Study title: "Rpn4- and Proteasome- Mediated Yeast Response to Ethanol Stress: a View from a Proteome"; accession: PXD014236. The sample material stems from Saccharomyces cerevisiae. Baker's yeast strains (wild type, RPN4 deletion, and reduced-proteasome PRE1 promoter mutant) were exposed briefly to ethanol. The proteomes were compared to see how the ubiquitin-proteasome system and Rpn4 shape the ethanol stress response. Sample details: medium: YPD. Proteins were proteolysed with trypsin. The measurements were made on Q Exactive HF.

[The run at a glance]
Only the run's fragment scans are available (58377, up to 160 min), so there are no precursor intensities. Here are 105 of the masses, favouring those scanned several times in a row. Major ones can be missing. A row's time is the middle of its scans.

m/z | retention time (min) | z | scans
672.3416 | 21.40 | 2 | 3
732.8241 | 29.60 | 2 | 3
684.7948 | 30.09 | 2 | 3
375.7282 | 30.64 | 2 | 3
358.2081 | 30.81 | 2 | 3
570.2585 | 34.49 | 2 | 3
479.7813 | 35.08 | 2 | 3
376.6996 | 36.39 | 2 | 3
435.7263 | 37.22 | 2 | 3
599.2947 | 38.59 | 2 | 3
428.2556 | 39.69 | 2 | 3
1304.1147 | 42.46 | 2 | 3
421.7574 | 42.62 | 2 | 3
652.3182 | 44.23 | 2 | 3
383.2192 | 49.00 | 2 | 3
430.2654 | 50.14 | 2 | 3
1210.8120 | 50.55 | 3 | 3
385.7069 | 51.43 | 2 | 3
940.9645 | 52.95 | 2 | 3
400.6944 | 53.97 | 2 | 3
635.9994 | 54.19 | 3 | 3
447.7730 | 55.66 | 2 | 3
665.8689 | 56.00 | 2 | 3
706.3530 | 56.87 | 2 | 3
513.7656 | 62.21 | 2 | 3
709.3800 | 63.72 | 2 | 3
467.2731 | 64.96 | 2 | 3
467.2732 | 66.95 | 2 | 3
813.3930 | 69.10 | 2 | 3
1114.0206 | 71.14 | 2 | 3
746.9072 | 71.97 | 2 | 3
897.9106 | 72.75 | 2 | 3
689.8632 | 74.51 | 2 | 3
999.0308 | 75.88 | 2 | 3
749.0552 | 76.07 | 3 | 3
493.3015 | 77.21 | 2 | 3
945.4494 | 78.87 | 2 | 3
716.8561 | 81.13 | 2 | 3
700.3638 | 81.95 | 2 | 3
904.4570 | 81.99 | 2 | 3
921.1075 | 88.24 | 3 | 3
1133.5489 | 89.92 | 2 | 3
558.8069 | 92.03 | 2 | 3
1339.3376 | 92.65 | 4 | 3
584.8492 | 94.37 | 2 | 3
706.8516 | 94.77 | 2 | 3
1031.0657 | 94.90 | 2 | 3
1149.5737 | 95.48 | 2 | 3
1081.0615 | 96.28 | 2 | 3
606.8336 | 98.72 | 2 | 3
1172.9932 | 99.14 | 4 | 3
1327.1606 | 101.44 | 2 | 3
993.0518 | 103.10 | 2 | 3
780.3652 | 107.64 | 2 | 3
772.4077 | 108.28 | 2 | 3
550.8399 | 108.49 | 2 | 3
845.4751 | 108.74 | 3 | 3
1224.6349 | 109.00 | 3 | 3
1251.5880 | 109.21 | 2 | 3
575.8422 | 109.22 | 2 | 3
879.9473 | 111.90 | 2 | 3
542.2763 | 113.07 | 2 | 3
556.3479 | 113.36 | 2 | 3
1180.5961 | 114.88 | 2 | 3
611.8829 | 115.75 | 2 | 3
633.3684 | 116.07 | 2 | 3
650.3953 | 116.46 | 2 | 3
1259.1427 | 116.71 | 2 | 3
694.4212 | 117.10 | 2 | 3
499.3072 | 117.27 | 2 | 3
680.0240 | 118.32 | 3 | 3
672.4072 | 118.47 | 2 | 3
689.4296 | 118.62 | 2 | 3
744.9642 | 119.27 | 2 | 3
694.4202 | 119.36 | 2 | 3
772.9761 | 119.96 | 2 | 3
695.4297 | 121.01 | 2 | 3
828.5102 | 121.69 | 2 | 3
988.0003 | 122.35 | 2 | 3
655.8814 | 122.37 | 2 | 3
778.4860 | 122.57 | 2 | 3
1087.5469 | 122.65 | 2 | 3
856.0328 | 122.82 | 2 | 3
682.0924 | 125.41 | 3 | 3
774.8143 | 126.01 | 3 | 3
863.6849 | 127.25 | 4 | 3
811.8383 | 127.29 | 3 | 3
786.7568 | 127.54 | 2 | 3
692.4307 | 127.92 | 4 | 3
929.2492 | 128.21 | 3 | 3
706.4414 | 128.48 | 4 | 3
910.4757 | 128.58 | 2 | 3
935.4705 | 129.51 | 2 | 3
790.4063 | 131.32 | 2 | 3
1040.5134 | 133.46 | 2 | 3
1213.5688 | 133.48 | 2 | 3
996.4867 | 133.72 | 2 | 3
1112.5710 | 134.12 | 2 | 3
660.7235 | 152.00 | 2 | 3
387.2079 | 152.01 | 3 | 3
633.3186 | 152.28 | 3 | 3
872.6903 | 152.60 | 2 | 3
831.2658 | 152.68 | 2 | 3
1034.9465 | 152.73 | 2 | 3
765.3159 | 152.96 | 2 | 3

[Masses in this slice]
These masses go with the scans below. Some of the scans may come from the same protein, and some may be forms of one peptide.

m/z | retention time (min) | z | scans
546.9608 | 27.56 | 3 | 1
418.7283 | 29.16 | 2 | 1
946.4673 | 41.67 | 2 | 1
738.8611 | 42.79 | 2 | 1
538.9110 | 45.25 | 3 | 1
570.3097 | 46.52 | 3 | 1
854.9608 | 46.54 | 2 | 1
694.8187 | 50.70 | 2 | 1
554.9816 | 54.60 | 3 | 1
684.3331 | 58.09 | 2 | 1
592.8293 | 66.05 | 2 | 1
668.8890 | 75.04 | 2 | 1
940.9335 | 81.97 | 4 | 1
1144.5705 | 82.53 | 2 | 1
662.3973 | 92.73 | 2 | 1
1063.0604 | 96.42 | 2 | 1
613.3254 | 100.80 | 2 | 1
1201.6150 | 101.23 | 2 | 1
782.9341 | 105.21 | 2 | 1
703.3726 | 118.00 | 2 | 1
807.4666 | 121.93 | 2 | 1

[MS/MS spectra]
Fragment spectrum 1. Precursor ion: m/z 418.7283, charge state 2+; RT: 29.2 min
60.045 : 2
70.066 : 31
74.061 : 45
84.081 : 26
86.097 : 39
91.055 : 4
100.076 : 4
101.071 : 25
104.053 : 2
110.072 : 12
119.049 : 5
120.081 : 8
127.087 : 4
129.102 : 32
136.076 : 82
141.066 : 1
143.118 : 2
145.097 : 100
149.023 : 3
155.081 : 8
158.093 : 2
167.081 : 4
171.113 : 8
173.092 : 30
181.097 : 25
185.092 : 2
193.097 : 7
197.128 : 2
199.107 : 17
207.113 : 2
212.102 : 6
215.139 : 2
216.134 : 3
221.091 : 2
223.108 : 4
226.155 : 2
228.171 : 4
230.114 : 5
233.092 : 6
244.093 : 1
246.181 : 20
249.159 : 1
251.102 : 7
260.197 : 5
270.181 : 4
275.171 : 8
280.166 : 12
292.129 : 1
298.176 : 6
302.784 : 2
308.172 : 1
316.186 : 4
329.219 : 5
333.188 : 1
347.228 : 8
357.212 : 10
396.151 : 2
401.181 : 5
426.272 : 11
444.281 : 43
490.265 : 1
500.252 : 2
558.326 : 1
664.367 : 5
Fragment assignments: 246.181 = y2 +VK, 347.228 = y3 +T, 444.281 = y4 +P, 664.367 = y6 +GY, 173.092 = b2 +TA, 230.114 = b3 +G, 129.102 = y1-18, 228.171 = y2-18, 329.219 = y3-18, 426.272 = y4-18, 155.081 = b2-18, 212.102 = b3-18, 74.061 = a1, 145.097 = a2, 171.113 = int. PT-28, 181.097 = int. PT-18, 193.097 = int. GY-28, 199.107 = int. PT, 221.091 = int. GY, 280.166 = int. PTV-18, 292.129 = int. AGY, 298.176 = int. PTV, 70.066 = imm P, 84.081 = imm K-17, 136.076 = imm Y
Proposed sequence: TAGYPTVK (very strong, 98%)
From: Tryptophan synthase (TRP5, P00931)

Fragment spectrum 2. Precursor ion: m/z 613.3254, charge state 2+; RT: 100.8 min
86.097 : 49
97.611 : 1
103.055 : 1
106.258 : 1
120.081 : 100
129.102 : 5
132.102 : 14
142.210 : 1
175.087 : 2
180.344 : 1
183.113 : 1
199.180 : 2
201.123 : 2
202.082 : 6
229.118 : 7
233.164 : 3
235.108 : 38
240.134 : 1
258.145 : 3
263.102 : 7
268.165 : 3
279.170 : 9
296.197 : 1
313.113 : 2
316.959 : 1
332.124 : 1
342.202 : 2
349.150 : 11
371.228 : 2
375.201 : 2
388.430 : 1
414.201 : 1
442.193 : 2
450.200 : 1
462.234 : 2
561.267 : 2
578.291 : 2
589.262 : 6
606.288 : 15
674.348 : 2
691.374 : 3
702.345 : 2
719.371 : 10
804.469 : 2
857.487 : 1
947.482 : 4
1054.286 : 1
Fragment assignments: 132.102 = y1 +L, 279.170 = y2 +F, 258.145 = b2 +KE, 606.288 = b5 +SNF, 719.371 = b6 +L, 947.482 = b8 +ID, 240.134 = b2-18, 442.193 = b4-17, 589.262 = b5-17, 702.345 = b6-17, 578.291 = a5, 691.374 = a6, 201.123 = int. ID-28, 202.082 = int. SN, 229.118 = int. ID, 235.108 = int. DF-28, 263.102 = int. DF, 342.202 = int. LID, 349.150 = int. SNF, 375.201 = int. NFL, 462.234 = int. SNFL, 86.097 = imm L/I, 120.081 = imm F
Proposed sequence: KESNFLIDFL (very strong, 99%)
From: ADP,ATP carrier protein 2 (PET9, P18239)

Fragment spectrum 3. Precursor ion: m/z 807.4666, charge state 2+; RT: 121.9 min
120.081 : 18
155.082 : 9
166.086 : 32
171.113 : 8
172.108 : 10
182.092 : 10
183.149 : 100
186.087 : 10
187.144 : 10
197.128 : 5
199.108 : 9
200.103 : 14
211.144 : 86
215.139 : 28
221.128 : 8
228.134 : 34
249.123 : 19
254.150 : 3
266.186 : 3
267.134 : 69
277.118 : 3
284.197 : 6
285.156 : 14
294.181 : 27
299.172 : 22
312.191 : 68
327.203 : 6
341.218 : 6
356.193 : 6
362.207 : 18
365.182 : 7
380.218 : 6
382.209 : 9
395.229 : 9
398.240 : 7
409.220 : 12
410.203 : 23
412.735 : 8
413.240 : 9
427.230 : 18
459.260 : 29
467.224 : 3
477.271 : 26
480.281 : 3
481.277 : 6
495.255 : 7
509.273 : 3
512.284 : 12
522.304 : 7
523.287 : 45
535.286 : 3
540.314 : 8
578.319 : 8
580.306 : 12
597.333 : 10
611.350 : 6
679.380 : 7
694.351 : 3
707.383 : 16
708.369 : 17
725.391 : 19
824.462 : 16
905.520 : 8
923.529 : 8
Fragment assignments: 166.086 = y1 +F, 267.134 = y2 +T, 380.218 = y3 +L, 477.271 = y4 +P, 578.319 = y5 +T, 200.103 = b2 +QA, 427.230 = b4 +IN, 540.314 = b5 +L, 597.333 = b6 +G, 725.391 = b7 +Q, 824.462 = b8 +V, 923.529 = b9 +V, 249.123 = y2-18, 362.207 = y3-18, 459.260 = y4-18, 182.092 = b2-18, 409.220 = b4-18, 410.203 = b4-17, 522.304 = b5-18, 523.287 = b5-17, 580.306 = b6-17, 707.383 = b7-18, 708.369 = b7-17, 905.520 = b9-18, 172.108 = a2, 171.113 = int. LG, 183.149 = int. PL-28, 186.087 = int. GQ, 187.144 = int. LT-28, 197.128 = int. LT-18, 199.108 = int. TP, 211.144 = int. PL, 215.139 = int. LT, 228.134 = int. IN, 285.156 = int. NLG, 294.181 = int. LTP-18, 299.172 = int. AIN, 312.191 = int. LTP, 327.203 = int. QVV, 341.218 = int. INL, 398.240 = int. INLG, 413.240 = int. TPLT, 120.081 = imm F
Proposed sequence: QAINLGQVVLTPLTF (very strong, 99%)
From: Large ribosomal subunit protein eL14A (RPL14A, P36105) (or a close relative)

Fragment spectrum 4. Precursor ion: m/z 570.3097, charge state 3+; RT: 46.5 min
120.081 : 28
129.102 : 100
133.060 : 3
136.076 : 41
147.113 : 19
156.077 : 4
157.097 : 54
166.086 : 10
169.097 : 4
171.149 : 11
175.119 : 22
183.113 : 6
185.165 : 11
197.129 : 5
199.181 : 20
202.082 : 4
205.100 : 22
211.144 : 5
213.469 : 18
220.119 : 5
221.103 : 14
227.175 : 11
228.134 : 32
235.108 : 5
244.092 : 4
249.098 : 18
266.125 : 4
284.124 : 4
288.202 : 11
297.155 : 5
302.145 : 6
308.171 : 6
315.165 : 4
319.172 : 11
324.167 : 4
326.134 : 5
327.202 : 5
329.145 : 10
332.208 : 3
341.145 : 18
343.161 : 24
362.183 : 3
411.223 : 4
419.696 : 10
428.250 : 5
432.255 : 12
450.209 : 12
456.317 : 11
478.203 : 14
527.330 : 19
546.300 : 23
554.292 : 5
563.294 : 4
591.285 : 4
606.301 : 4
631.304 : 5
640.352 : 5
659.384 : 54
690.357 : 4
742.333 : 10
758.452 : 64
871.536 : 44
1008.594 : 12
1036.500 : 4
Fragment assignments: 175.119 = y1 +R, 319.172 = y3 +SG, 432.255 = y4 +I, 546.300 = y5 +N, 659.384 = y6 +I, 758.452 = y7 +V, 871.536 = y8 +L, 1008.594 = y9 +H, 419.696 = b7(2+), 302.145 = y3-17, 205.100 = a2, 297.155 = int. NIS-18, 315.165 = int. NIS, 327.202 = int. VIN, 341.145 = int. PDQ, 428.250 = int. INIS, 478.203 = int. PDQH, 591.285 = int. PDQHL, 690.357 = int. PDQHLV
Proposed sequence: TMKPDQHLVINISGR (very strong, 99%)
From: Tryptophan synthase (TRP5, P00931)

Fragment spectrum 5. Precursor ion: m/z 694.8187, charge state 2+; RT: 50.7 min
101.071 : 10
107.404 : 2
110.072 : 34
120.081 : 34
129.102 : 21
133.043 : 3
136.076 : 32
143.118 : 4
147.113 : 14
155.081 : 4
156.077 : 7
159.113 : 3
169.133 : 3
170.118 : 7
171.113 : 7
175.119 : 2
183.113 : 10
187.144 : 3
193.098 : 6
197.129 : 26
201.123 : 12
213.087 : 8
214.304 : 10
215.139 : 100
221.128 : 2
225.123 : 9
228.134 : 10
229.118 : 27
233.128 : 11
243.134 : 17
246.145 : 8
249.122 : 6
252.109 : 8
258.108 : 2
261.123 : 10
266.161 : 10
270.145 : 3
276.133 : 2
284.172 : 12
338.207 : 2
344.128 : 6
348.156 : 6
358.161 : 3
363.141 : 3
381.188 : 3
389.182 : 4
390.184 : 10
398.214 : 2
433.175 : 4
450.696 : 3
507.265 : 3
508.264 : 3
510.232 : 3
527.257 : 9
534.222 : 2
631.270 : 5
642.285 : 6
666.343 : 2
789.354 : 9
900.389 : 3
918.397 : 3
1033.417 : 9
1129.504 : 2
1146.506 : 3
Fragment assignments: 147.113 = y1 +K, 284.172 = y2 +H, 398.214 = y3 +N, 527.257 = y4 +E, 642.285 = y5 +D, 789.354 = y6 +F, 918.397 = y7 +E, 1033.417 = y8 +D, 1146.506 = y9 +L, 243.134 = b2 +EI, 129.102 = y1-18, 266.161 = y2-18, 381.188 = y3-17, 510.232 = y4-17, 900.389 = y7-18, 450.696 = y7-18(2+), 225.123 = b2-18, 338.207 = b3-18, 215.139 = a2, 201.123 = int. LD-28, 229.118 = int. LD, 252.109 = int. NH, 358.161 = int. LDE, 110.072 = imm H, 120.081 = imm F
Proposed sequence: EILDEFDENHK (very strong, 99%)
From: Tryptophan synthase (TRP5, P00931)

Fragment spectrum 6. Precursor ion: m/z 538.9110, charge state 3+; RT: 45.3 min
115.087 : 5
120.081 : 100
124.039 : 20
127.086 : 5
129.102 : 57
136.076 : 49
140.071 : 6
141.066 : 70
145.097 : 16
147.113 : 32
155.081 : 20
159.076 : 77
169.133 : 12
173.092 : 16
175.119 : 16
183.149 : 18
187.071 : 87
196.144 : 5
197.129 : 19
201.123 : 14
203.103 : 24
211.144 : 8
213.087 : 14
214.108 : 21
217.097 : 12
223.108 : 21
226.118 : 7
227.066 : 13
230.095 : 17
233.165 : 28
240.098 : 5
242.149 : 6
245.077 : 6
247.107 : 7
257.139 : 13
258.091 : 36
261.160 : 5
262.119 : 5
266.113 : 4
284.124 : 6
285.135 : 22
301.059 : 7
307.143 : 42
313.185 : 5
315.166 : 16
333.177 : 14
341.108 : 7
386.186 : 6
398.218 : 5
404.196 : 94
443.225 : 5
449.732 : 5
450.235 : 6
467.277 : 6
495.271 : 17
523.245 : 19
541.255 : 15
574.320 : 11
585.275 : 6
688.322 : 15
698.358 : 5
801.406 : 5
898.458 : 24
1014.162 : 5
Fragment assignments: 147.113 = y1 +K, 307.143 = y2 +C(cam), 404.196 = y3 +P, 541.255 = y4 +H, 688.322 = y5 +F, 801.406 = y6 +L, 898.458 = y7 +P, 449.732 = y7(2+), 187.071 = b2 +GE, 129.102 = y1-18, 386.186 = y3-18, 523.245 = y4-18, 240.098 = b3-18, 159.076 = a2, 398.218 = int. LFH, 495.271 = int. PLFH, 120.081 = imm F, 450.235 = y7(2+) M+1
Proposed sequence: GEATEDNPLFHPC(cam)K (very strong, 99%)
From: ERAD-associated E3 ubiquitin-protein ligase DOA10 (SSM4, P40318)

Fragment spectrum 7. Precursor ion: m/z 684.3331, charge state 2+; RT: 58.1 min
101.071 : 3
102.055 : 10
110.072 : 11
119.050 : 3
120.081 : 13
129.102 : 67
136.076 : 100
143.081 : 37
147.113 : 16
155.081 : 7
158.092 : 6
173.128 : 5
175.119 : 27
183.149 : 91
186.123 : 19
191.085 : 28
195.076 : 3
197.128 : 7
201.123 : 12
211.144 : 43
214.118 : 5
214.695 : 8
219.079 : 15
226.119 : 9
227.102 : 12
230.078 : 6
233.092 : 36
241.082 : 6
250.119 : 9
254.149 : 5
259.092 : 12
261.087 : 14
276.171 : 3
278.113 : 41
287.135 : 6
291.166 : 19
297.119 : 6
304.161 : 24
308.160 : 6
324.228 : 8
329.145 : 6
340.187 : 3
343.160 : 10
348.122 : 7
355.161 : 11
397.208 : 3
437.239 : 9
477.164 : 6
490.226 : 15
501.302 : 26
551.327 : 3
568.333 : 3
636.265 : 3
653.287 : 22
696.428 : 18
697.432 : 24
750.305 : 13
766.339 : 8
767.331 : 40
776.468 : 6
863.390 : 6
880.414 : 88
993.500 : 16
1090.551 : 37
Fragment assignments: 175.119 = y1 +R, 304.161 = y2 +E, 490.226 = y4 +GE, 653.287 = y5 +Y, 767.331 = y6 +N, 880.414 = y7 +L, 993.500 = y8 +I, 1090.551 = y9 +P, 278.113 = b2 +YN, 158.092 = y1-17, 287.135 = y2-17, 636.265 = y5-17, 750.305 = y6-17, 863.390 = y7-17, 261.087 = b2-17, 250.119 = a2, 183.149 = int. PI-28, 211.144 = int. PI, 241.082 = int. EE-18, 259.092 = int. EE, 324.228 = int. PIL, 102.055 = imm E, 136.076 = imm Y
Proposed sequence: YNPILNYGEER (very strong, 99%)
From: Tryptophan synthase (TRP5, P00931)

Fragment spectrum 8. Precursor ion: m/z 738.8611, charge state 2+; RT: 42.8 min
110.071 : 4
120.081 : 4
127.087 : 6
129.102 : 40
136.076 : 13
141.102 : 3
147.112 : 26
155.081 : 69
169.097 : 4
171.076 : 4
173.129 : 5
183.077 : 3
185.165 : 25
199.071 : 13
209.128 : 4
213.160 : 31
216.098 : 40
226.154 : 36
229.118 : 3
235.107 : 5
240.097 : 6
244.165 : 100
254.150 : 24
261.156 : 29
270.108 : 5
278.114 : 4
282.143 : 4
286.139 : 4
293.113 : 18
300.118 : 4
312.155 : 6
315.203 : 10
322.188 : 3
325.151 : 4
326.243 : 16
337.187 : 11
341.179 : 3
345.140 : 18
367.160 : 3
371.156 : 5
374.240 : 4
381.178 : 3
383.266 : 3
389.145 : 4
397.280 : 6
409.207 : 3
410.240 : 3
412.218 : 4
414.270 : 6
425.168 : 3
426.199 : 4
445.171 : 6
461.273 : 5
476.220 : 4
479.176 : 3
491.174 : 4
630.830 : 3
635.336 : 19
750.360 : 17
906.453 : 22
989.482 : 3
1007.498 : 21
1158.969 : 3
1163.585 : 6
Fragment assignments: 147.112 = y1 +K, 261.156 = y2 +N, 374.240 = y3 +L, 461.273 = y4 +S, 635.336 = y6 +SS, 750.360 = y7 +D, 906.453 = y9 +GV, 1007.498 = y10 +T, 1163.585 = y12 +GV, 630.830 = y13(2+) +P, 371.156 = b4, 129.102 = y1-18, 989.482 = y10-18, 199.071 = b2-18, 286.139 = a3, 254.150 = int. PGV, 270.108 = int. DPG, 412.218 = int. PGVTG
Proposed sequence: TDPGVTGVDSSSLNK (very strong, 99%)
From: Regulator of calcineurin 2 (RCN2, Q12044)

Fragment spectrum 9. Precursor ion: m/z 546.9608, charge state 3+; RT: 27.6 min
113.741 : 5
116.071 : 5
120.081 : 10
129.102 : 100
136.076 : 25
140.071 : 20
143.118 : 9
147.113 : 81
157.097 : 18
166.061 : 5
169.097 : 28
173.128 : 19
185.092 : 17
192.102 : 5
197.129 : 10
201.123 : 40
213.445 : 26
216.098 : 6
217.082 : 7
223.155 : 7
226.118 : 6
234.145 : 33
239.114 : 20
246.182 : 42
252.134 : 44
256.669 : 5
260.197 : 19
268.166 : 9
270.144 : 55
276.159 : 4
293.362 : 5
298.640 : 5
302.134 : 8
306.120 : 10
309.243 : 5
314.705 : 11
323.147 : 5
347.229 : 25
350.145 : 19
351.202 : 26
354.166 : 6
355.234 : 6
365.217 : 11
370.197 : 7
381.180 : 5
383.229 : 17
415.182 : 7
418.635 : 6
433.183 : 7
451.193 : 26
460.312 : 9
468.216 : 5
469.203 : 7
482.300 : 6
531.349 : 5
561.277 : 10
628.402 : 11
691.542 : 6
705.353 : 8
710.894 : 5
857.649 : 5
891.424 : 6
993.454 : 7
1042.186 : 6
Fragment assignments: 147.113 = y1 +K, 246.182 = y2 +V, 460.312 = y4 +TI, 531.349 = y5 +A, 628.402 = y6 +P, 314.705 = y6(2+), 469.203 = b4, 129.102 = y1-18, 350.145 = b3-18, 451.193 = b4-18, 993.454 = b9-18, 252.134 = int. TPA-18, 270.144 = int. TPA, 383.229 = int. PATI, 415.182 = int. PSET, 482.300 = int. PATIV
Proposed sequence: ETHTKPSETPATIVK (strong, 90%)
From: Nucleoporin NUP1 (NUP1, P20676)

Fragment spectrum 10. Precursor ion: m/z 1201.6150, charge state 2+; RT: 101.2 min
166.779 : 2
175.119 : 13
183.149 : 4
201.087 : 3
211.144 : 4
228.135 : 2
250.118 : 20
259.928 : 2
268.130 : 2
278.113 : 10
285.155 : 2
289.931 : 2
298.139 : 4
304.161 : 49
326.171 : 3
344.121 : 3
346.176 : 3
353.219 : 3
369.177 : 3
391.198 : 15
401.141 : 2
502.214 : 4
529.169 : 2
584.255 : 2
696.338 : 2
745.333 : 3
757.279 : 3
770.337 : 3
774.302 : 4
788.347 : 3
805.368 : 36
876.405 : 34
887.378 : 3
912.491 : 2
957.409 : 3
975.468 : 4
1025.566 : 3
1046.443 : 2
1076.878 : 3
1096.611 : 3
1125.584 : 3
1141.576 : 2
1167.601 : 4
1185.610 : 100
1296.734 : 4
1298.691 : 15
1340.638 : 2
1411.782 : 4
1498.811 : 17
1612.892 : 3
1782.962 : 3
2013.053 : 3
Fragment assignments: 175.119 = y1 +R, 304.161 = y2 +E, 805.368 = y7, 876.405 = y8 +A, 975.468 = y9 +V, 1185.610 = y11 +PL, 1298.691 = y12 +I, 1411.782 = y13 +L, 1498.811 = y14 +S, 1782.962 = y17 +NGL, 278.113 = b2 +NY, 391.198 = b3 +I, 788.347 = y7-17, 1167.601 = y11-18, 774.302 = b7-17, 250.118 = a2, 183.149 = int. IP-28, 211.144 = int. IP, 228.135 = int. IN, 285.155 = int. NGL, 344.121 = int. NDN, 401.141 = int. NDNG, 502.214 = int. PSTTD
Proposed sequence: NYINDNGLSLIPLVAPSTTDER (very strong, 99%)
From: Tryptophan synthase (TRP5, P00931)

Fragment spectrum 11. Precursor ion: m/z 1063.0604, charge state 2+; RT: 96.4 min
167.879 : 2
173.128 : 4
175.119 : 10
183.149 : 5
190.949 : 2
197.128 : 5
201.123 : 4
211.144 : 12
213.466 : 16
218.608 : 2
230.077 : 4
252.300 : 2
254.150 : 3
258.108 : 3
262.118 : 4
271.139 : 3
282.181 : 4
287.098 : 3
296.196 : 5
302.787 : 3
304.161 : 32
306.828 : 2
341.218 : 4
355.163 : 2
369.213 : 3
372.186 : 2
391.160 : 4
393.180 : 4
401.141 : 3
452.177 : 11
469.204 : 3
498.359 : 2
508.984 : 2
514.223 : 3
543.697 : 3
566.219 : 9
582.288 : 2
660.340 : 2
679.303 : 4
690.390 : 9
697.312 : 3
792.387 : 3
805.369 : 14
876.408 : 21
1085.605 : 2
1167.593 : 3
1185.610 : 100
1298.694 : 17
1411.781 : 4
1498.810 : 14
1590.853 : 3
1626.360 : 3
Compared with scan 10, this peptide measures about 277.11 Da lighter. Shared peaks include that scan's y1, y2, y7, y8, y11, y12, y13 and y14.
Fragment assignments: 175.119 = y1 +R, 304.161 = y2 +E, 805.369 = y7, 876.408 = y8 +A, 1185.610 = y11 +PLV, 1298.694 = y12 +I, 1411.781 = y13 +L, 1498.810 = y14 +S, 514.223 = b5, 1167.593 = y11-18, 697.312 = b7-17, 173.128 = int. LS-28, 183.149 = int. IP-28, 201.123 = int. LS, 211.144 = int. IP, 230.077 = int. ND, 287.098 = int. DNG, 372.186 = int. NGLS, 401.141 = int. NDNG
Proposed sequence: INDNGLSLIPLVAPSTTDER (strong, 90%)
From: Tryptophan synthase (TRP5, P00931)

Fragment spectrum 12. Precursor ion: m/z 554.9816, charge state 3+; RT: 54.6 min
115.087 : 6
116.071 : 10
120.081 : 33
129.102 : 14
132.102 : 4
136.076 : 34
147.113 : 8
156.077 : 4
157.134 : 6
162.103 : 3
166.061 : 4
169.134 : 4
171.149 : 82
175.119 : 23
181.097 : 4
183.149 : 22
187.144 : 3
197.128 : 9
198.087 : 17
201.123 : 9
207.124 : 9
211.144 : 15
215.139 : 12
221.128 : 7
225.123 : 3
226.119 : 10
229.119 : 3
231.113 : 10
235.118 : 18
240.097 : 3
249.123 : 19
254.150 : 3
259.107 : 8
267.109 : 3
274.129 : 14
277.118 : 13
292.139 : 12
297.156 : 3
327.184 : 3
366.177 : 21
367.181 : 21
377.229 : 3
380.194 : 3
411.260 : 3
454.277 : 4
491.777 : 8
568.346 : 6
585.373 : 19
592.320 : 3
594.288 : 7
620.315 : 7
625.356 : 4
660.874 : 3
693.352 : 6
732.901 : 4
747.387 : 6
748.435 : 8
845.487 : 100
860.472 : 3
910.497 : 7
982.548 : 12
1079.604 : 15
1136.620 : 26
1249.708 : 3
Fragment assignments: 175.119 = y1 +R, 585.373 = y5, 748.435 = y6 +Y, 845.487 = y7 +P, 982.548 = y8 +H, 491.777 = y8(2+), 1079.604 = y9 +P, 1136.620 = y10 +G, 1249.708 = y11 +I, 625.356 = y11(2+), 660.874 = y12(2+) +A, 732.901 = y14(2+) +GS, 568.346 = y5-17, 171.149 = a2, 187.144 = int. TL-28, 197.128 = int. TL-18, 207.124 = int. PH-28, 215.139 = int. TL, 235.118 = int. PH, 292.139 = int. GPH, 411.260 = int. PTLV, 136.076 = imm Y
Proposed sequence: VVGSAIGPHPYPTLVR (very strong, 99%)
From: Tryptophan synthase (TRP5, P00931)

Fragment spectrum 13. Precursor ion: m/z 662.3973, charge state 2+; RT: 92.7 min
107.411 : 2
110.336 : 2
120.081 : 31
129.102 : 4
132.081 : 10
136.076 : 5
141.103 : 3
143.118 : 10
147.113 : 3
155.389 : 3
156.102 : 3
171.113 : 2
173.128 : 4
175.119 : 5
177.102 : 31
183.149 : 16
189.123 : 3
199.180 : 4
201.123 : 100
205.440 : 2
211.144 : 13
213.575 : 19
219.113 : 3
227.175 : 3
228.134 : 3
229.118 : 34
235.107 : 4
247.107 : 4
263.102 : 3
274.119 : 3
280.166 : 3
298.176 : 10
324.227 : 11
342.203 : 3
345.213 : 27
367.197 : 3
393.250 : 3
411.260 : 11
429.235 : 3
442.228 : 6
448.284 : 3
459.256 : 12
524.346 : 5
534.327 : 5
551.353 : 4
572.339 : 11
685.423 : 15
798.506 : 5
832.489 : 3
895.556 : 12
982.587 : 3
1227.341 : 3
Fragment assignments: 147.113 = y1 +K, 345.213 = y3 +PT, 459.256 = y4 +N, 572.339 = y5 +L, 685.423 = y6 +L, 798.506 = y7 +L, 895.556 = y8 +P, 448.284 = y8(2+), 982.587 = y9 +S, 229.118 = b2 +DI, 342.203 = b3 +I, 429.235 = b4 +S, 129.102 = y1-18, 442.228 = y4-17, 201.123 = a2, 183.149 = int. PL-28, 199.180 = int. II-28, 211.144 = int. PL, 227.175 = int. II, 228.134 = int. LN, 280.166 = int. ISP-18, 298.176 = int. ISP, 324.227 = int. PLL, 411.260 = int. IISP, 551.353 = int. PLLLN
Proposed sequence: DIISPLLLNPTK (very strong, 99%)
From: ISWI chromatin-remodeling complex ATPase ISW1 (ISW1, P38144)

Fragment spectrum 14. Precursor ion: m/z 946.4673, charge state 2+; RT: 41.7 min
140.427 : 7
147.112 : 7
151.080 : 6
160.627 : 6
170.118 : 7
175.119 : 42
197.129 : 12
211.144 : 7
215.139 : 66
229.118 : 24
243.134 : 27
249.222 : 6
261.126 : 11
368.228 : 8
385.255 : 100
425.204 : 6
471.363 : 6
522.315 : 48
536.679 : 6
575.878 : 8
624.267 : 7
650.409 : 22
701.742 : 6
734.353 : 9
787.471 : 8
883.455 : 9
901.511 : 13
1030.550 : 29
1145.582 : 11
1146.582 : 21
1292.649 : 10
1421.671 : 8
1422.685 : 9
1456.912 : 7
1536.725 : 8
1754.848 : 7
Relative to scan 5, the neutral mass is about 503.30 Da heavier. Shared peaks include that scan's b2. Moved by the same mass: scan 5's y1 to 650.409 (y5 here), y2 to 787.471 (y6 here), y3 to 901.511 (y7 here), y4 to 1030.550 (y8 here), y5 to 1145.582 (y9 here).
Fragment assignments: 175.119 = y1 +R, 385.255 = y3 +PI, 522.315 = y4 +H, 650.409 = y5 +K, 787.471 = y6 +H, 901.511 = y7 +N, 1030.550 = y8 +E, 1145.582 = y9 +D, 1292.649 = y10 +F, 1536.725 = y12 +DE, 243.134 = b2 +EI, 368.228 = y3-17, 215.139 = a2, 211.144 = int. PI, 229.118 = int. LD
Proposed sequence: EILDEFDENHKHPIR (very strong, 99%)
From: Tryptophan synthase (TRP5, P00931)

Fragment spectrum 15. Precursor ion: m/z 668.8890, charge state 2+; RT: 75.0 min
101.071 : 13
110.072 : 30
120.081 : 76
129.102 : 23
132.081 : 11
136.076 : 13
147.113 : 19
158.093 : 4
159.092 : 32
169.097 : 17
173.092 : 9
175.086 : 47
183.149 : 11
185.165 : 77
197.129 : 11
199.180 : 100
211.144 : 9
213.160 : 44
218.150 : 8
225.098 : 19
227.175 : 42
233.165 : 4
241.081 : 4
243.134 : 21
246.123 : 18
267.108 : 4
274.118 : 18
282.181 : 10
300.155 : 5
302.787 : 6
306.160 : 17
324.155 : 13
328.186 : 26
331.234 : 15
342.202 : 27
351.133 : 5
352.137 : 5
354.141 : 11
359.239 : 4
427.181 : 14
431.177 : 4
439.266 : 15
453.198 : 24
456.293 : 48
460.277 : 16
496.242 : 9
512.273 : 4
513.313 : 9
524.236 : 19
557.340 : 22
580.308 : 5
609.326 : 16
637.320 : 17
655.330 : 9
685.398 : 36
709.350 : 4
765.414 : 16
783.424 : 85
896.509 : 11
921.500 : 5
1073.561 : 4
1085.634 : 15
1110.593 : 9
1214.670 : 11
Fragment assignments: 147.113 = y1 +K, 331.234 = y3 +AL, 460.277 = y4 +E, 783.424 = y7 +PPE, 896.509 = y8 +L, 1110.593 = y10 +VD, 227.175 = b2 +II, 129.102 = y1-18, 765.414 = y7-18, 199.180 = a2, 324.155 = int. PPE, 328.186 = int. IVD, 427.181 = int. PEEA, 453.198 = int. PPEE, 524.236 = int. PPEEA, 637.320 = int. PPEEAL
Proposed sequence: IIVDLPPEEALK (very strong, 99%)
From: Tryptophan synthase (TRP5, P00931)

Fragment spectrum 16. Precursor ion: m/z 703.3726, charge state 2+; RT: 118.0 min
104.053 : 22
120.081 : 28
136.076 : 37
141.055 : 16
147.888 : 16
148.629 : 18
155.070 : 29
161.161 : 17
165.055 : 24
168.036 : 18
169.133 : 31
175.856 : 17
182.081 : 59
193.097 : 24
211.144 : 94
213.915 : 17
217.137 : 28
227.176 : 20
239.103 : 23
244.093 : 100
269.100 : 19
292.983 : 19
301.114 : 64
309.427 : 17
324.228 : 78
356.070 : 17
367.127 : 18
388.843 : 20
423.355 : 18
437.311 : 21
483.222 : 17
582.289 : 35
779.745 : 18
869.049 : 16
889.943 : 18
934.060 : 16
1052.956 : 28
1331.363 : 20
Fragment assignments: 182.081 = y1 +Y, 239.103 = y2 +G, 483.222 = y4 +LM, 244.093 = b2 +NE, 301.114 = b3 +G, 582.289 = b6-18, 324.228 = int. PII, 437.311 = int. PIIL, 104.053 = imm M, 136.076 = imm Y
Proposed sequence: NEGVTVPIILMGY (moderate, 80%); or anything else (very weak, 20%)
From: Tryptophan synthase (TRP5, P00931), if the peptide is right

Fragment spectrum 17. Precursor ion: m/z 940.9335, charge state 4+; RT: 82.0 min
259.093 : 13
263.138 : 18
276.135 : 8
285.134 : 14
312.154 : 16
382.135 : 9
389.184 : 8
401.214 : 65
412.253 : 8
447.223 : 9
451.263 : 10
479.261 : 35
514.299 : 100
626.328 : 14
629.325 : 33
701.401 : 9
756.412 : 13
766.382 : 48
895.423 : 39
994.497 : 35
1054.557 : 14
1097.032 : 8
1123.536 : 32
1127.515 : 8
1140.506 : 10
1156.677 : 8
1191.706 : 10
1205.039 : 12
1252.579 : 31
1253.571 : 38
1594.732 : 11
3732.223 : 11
Fragment assignments: 401.214 = y3 +PER, 514.299 = y4 +I, 629.325 = y5 +D, 766.382 = y6 +H, 895.423 = y7 +E, 994.497 = y8 +V, 1123.536 = y9 +E, 1252.579 = y10 +E, 1594.732 = y13 +NEV, 479.261 = b4, 626.328 = b5 +F, 451.263 = a4, 1253.571 = prec(3+), 259.093 = int. EE, 285.134 = int. HF, 382.135 = int. DEH
Proposed sequence: DILHFTEGQNTLDEHAVDENEVEEVEHDIPER selected as M+2 (moderate, 75%); or DILHFTEGQN(deam)TLDEHAVDENEVEEVEHDIPER selected as M+1 (very weak, 10%); or anything else (very weak, 15%)
Either deamidation, or the instrument picked a heavier isotope.
From: ERAD-associated E3 ubiquitin-protein ligase DOA10 (SSM4, P40318)

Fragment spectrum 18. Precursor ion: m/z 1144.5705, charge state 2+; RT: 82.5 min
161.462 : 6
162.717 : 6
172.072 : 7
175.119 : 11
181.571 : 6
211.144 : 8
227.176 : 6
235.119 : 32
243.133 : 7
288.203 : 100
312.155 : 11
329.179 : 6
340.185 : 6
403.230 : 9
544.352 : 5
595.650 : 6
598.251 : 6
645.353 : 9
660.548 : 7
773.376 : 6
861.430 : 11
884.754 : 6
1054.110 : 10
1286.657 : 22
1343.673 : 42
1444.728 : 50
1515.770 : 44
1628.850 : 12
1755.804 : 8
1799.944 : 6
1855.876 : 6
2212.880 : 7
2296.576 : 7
Fragment assignments: 175.119 = y1 +R, 288.203 = y2 +L, 403.230 = y3 +D, 645.353 = y5 +IE, 861.430 = y7 +SE, 1286.657 = y11, 1343.673 = y12 +G, 1444.728 = y13 +T, 1515.770 = y14 +A, 1628.850 = y15 +L, 773.376 = b8, 172.072 = int. NG, 243.133 = int. EI, 329.179 = int. NLT
Proposed sequence: SSISNGNLATGPNLTSEIEDLR (very strong, 99%)
From: Nucleoporin NUP1 (NUP1, P20676)

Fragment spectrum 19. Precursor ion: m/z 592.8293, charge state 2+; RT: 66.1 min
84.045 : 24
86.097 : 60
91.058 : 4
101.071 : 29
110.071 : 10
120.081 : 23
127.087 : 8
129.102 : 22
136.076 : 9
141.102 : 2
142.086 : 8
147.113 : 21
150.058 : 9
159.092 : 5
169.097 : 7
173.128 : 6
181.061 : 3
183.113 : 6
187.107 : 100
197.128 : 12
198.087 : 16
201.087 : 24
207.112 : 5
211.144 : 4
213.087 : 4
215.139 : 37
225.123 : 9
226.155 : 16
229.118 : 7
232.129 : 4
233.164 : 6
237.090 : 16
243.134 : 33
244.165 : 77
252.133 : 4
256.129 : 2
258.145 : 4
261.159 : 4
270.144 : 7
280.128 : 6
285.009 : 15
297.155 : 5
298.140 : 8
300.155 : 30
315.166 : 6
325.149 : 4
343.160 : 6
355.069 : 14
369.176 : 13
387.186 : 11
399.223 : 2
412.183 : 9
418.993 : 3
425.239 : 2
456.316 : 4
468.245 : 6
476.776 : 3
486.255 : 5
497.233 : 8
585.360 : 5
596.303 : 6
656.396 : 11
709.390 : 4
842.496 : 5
Fragment assignments: 147.113 = y1 +K, 244.165 = y2 +P, 456.316 = y4 +VL, 585.360 = y5 +E, 656.396 = y6 +A, 842.496 = y8 +SV, 343.160 = b3 +DVQ, 129.102 = y1-18, 226.155 = y2-18, 476.776 = y9-18(2+), 325.149 = b3-18, 412.183 = b4-18, 187.107 = a2, 315.166 = a3, 258.145 = int. SVA, 300.155 = int. VAE, 387.186 = int. SVAE, 399.223 = int. VAEV, 84.045 = imm E-18, 86.097 = imm L/I, 101.071 = imm Q
Proposed sequence: DVQSVAEVLPK (very strong, 99%)
From: Tryptophan synthase (TRP5, P00931)

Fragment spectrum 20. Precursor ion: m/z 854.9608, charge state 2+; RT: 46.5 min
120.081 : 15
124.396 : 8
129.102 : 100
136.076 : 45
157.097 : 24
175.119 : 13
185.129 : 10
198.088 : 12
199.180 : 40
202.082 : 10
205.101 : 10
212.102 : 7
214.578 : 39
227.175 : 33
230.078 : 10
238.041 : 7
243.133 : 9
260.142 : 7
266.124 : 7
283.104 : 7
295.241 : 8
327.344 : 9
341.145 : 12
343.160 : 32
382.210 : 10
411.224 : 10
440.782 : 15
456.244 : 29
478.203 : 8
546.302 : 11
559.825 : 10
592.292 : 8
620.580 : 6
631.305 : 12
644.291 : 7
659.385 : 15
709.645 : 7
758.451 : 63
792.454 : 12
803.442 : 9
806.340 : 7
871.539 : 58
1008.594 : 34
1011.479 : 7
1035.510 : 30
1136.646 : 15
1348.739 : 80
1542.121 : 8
Same neutral mass as scan 4, at another charge and at about the same time. Shared peaks include that scan's y1, y5, y6, y7, y8 and y9.
Fragment assignments: 175.119 = y1 +R, 546.302 = y5, 659.385 = y6 +I, 758.451 = y7 +V, 871.539 = y8 +L, 1008.594 = y9 +H, 1136.646 = y10 +Q, 1348.739 = y12 +PD, 559.825 = y10-18(2+), 205.101 = a2, 341.145 = int. PDQ, 478.203 = int. PDQH
Proposed sequence: TMKPDQHLVINISGR (very strong, 99%)
From: Tryptophan synthase (TRP5, P00931)

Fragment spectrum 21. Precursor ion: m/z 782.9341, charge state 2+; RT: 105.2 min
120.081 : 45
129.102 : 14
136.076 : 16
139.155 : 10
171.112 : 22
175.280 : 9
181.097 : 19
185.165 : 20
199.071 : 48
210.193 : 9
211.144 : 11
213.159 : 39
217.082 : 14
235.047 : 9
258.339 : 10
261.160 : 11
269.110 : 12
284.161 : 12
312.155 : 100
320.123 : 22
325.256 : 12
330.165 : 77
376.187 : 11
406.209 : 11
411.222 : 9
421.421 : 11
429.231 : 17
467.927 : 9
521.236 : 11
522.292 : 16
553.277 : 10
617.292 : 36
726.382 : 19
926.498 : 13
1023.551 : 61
Fragment assignments: 522.292 = y4, 726.382 = y6 +GF, 926.498 = y8 +TV, 1023.551 = y9 +P, 217.082 = b2 +ES, 330.165 = b3 +I, 429.231 = b4 +V, 129.102 = y1-18, 199.071 = b2-18, 312.155 = b3-18, 411.222 = b4-18, 185.165 = int. IV-28, 211.144 = int. LP, 213.159 = int. IV, 261.160 = int. FI, 320.123 = int. GFD, 376.187 = int. DFI, 617.292 = int. PTVGFD, 120.081 = imm F
Proposed sequence: ESIVLPTVGFDFIK (very strong, 99%)
From: Nucleoporin NUP1 (NUP1, P20676)

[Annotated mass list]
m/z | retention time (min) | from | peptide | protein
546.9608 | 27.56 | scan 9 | ETHTKPSETPATIVK | NUP1
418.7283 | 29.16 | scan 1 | TAGYPTVK | TRP5
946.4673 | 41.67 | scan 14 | EILDEFDENHKHPIR | TRP5
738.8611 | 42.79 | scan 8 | TDPGVTGVDSSSLNK | RCN2
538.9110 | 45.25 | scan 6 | GEATEDNPLFHPC(cam)K | SSM4
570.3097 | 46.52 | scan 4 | TMKPDQHLVINISGR | TRP5
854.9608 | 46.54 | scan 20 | TMKPDQHLVINISGR | TRP5
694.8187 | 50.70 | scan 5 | EILDEFDENHK | TRP5
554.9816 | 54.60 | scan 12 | VVGSAIGPHPYPTLVR | TRP5
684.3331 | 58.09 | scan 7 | YNPILNYGEER | TRP5
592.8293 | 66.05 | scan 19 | DVQSVAEVLPK | TRP5
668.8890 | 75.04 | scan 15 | IIVDLPPEEALK | TRP5
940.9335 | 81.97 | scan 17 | DILHFTEGQNTLDEHAVDENEVEEVEHDIPER selected as M+2 (uncertain) | SSM4
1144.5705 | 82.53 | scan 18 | SSISNGNLATGPNLTSEIEDLR | NUP1
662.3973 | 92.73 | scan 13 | DIISPLLLNPTK | ISW1
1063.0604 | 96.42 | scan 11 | INDNGLSLIPLVAPSTTDER | TRP5
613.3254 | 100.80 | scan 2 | KESNFLIDFL | PET9
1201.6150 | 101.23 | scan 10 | NYINDNGLSLIPLVAPSTTDER | TRP5
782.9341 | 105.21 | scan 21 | ESIVLPTVGFDFIK | NUP1
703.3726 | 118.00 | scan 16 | NEGVTVPIILMGY (uncertain) | TRP5, if the peptide is right
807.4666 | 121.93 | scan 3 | QAINLGQVVLTPLTF | RPL14A (or a close relative)

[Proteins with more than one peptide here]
- Scans 1, 4, 5, 7, 10, 11, 12, 14, 15, 19 and 20: 10 peptides of Tryptophan synthase (TRP5, P00931). These scans cover residues 25-32, 104-114, 128-139, 142-163, 291-305, 484-499, 662-676 and 680-690 of its 707 residues. Scan 16 may belong here too.
- Scans 6 and 17: 2 peptides of ERAD-associated E3 ubiquitin-protein ligase DOA10 (SSM4, P40318). These scans cover residues 44-57 and 1046-1077 of its 1319 residues.
- Scans 9, 18 and 21: 3 peptides of Nucleoporin NUP1 (NUP1, P20676). These scans cover residues 249-270, 327-340 and 553-567 of its 1076 residues.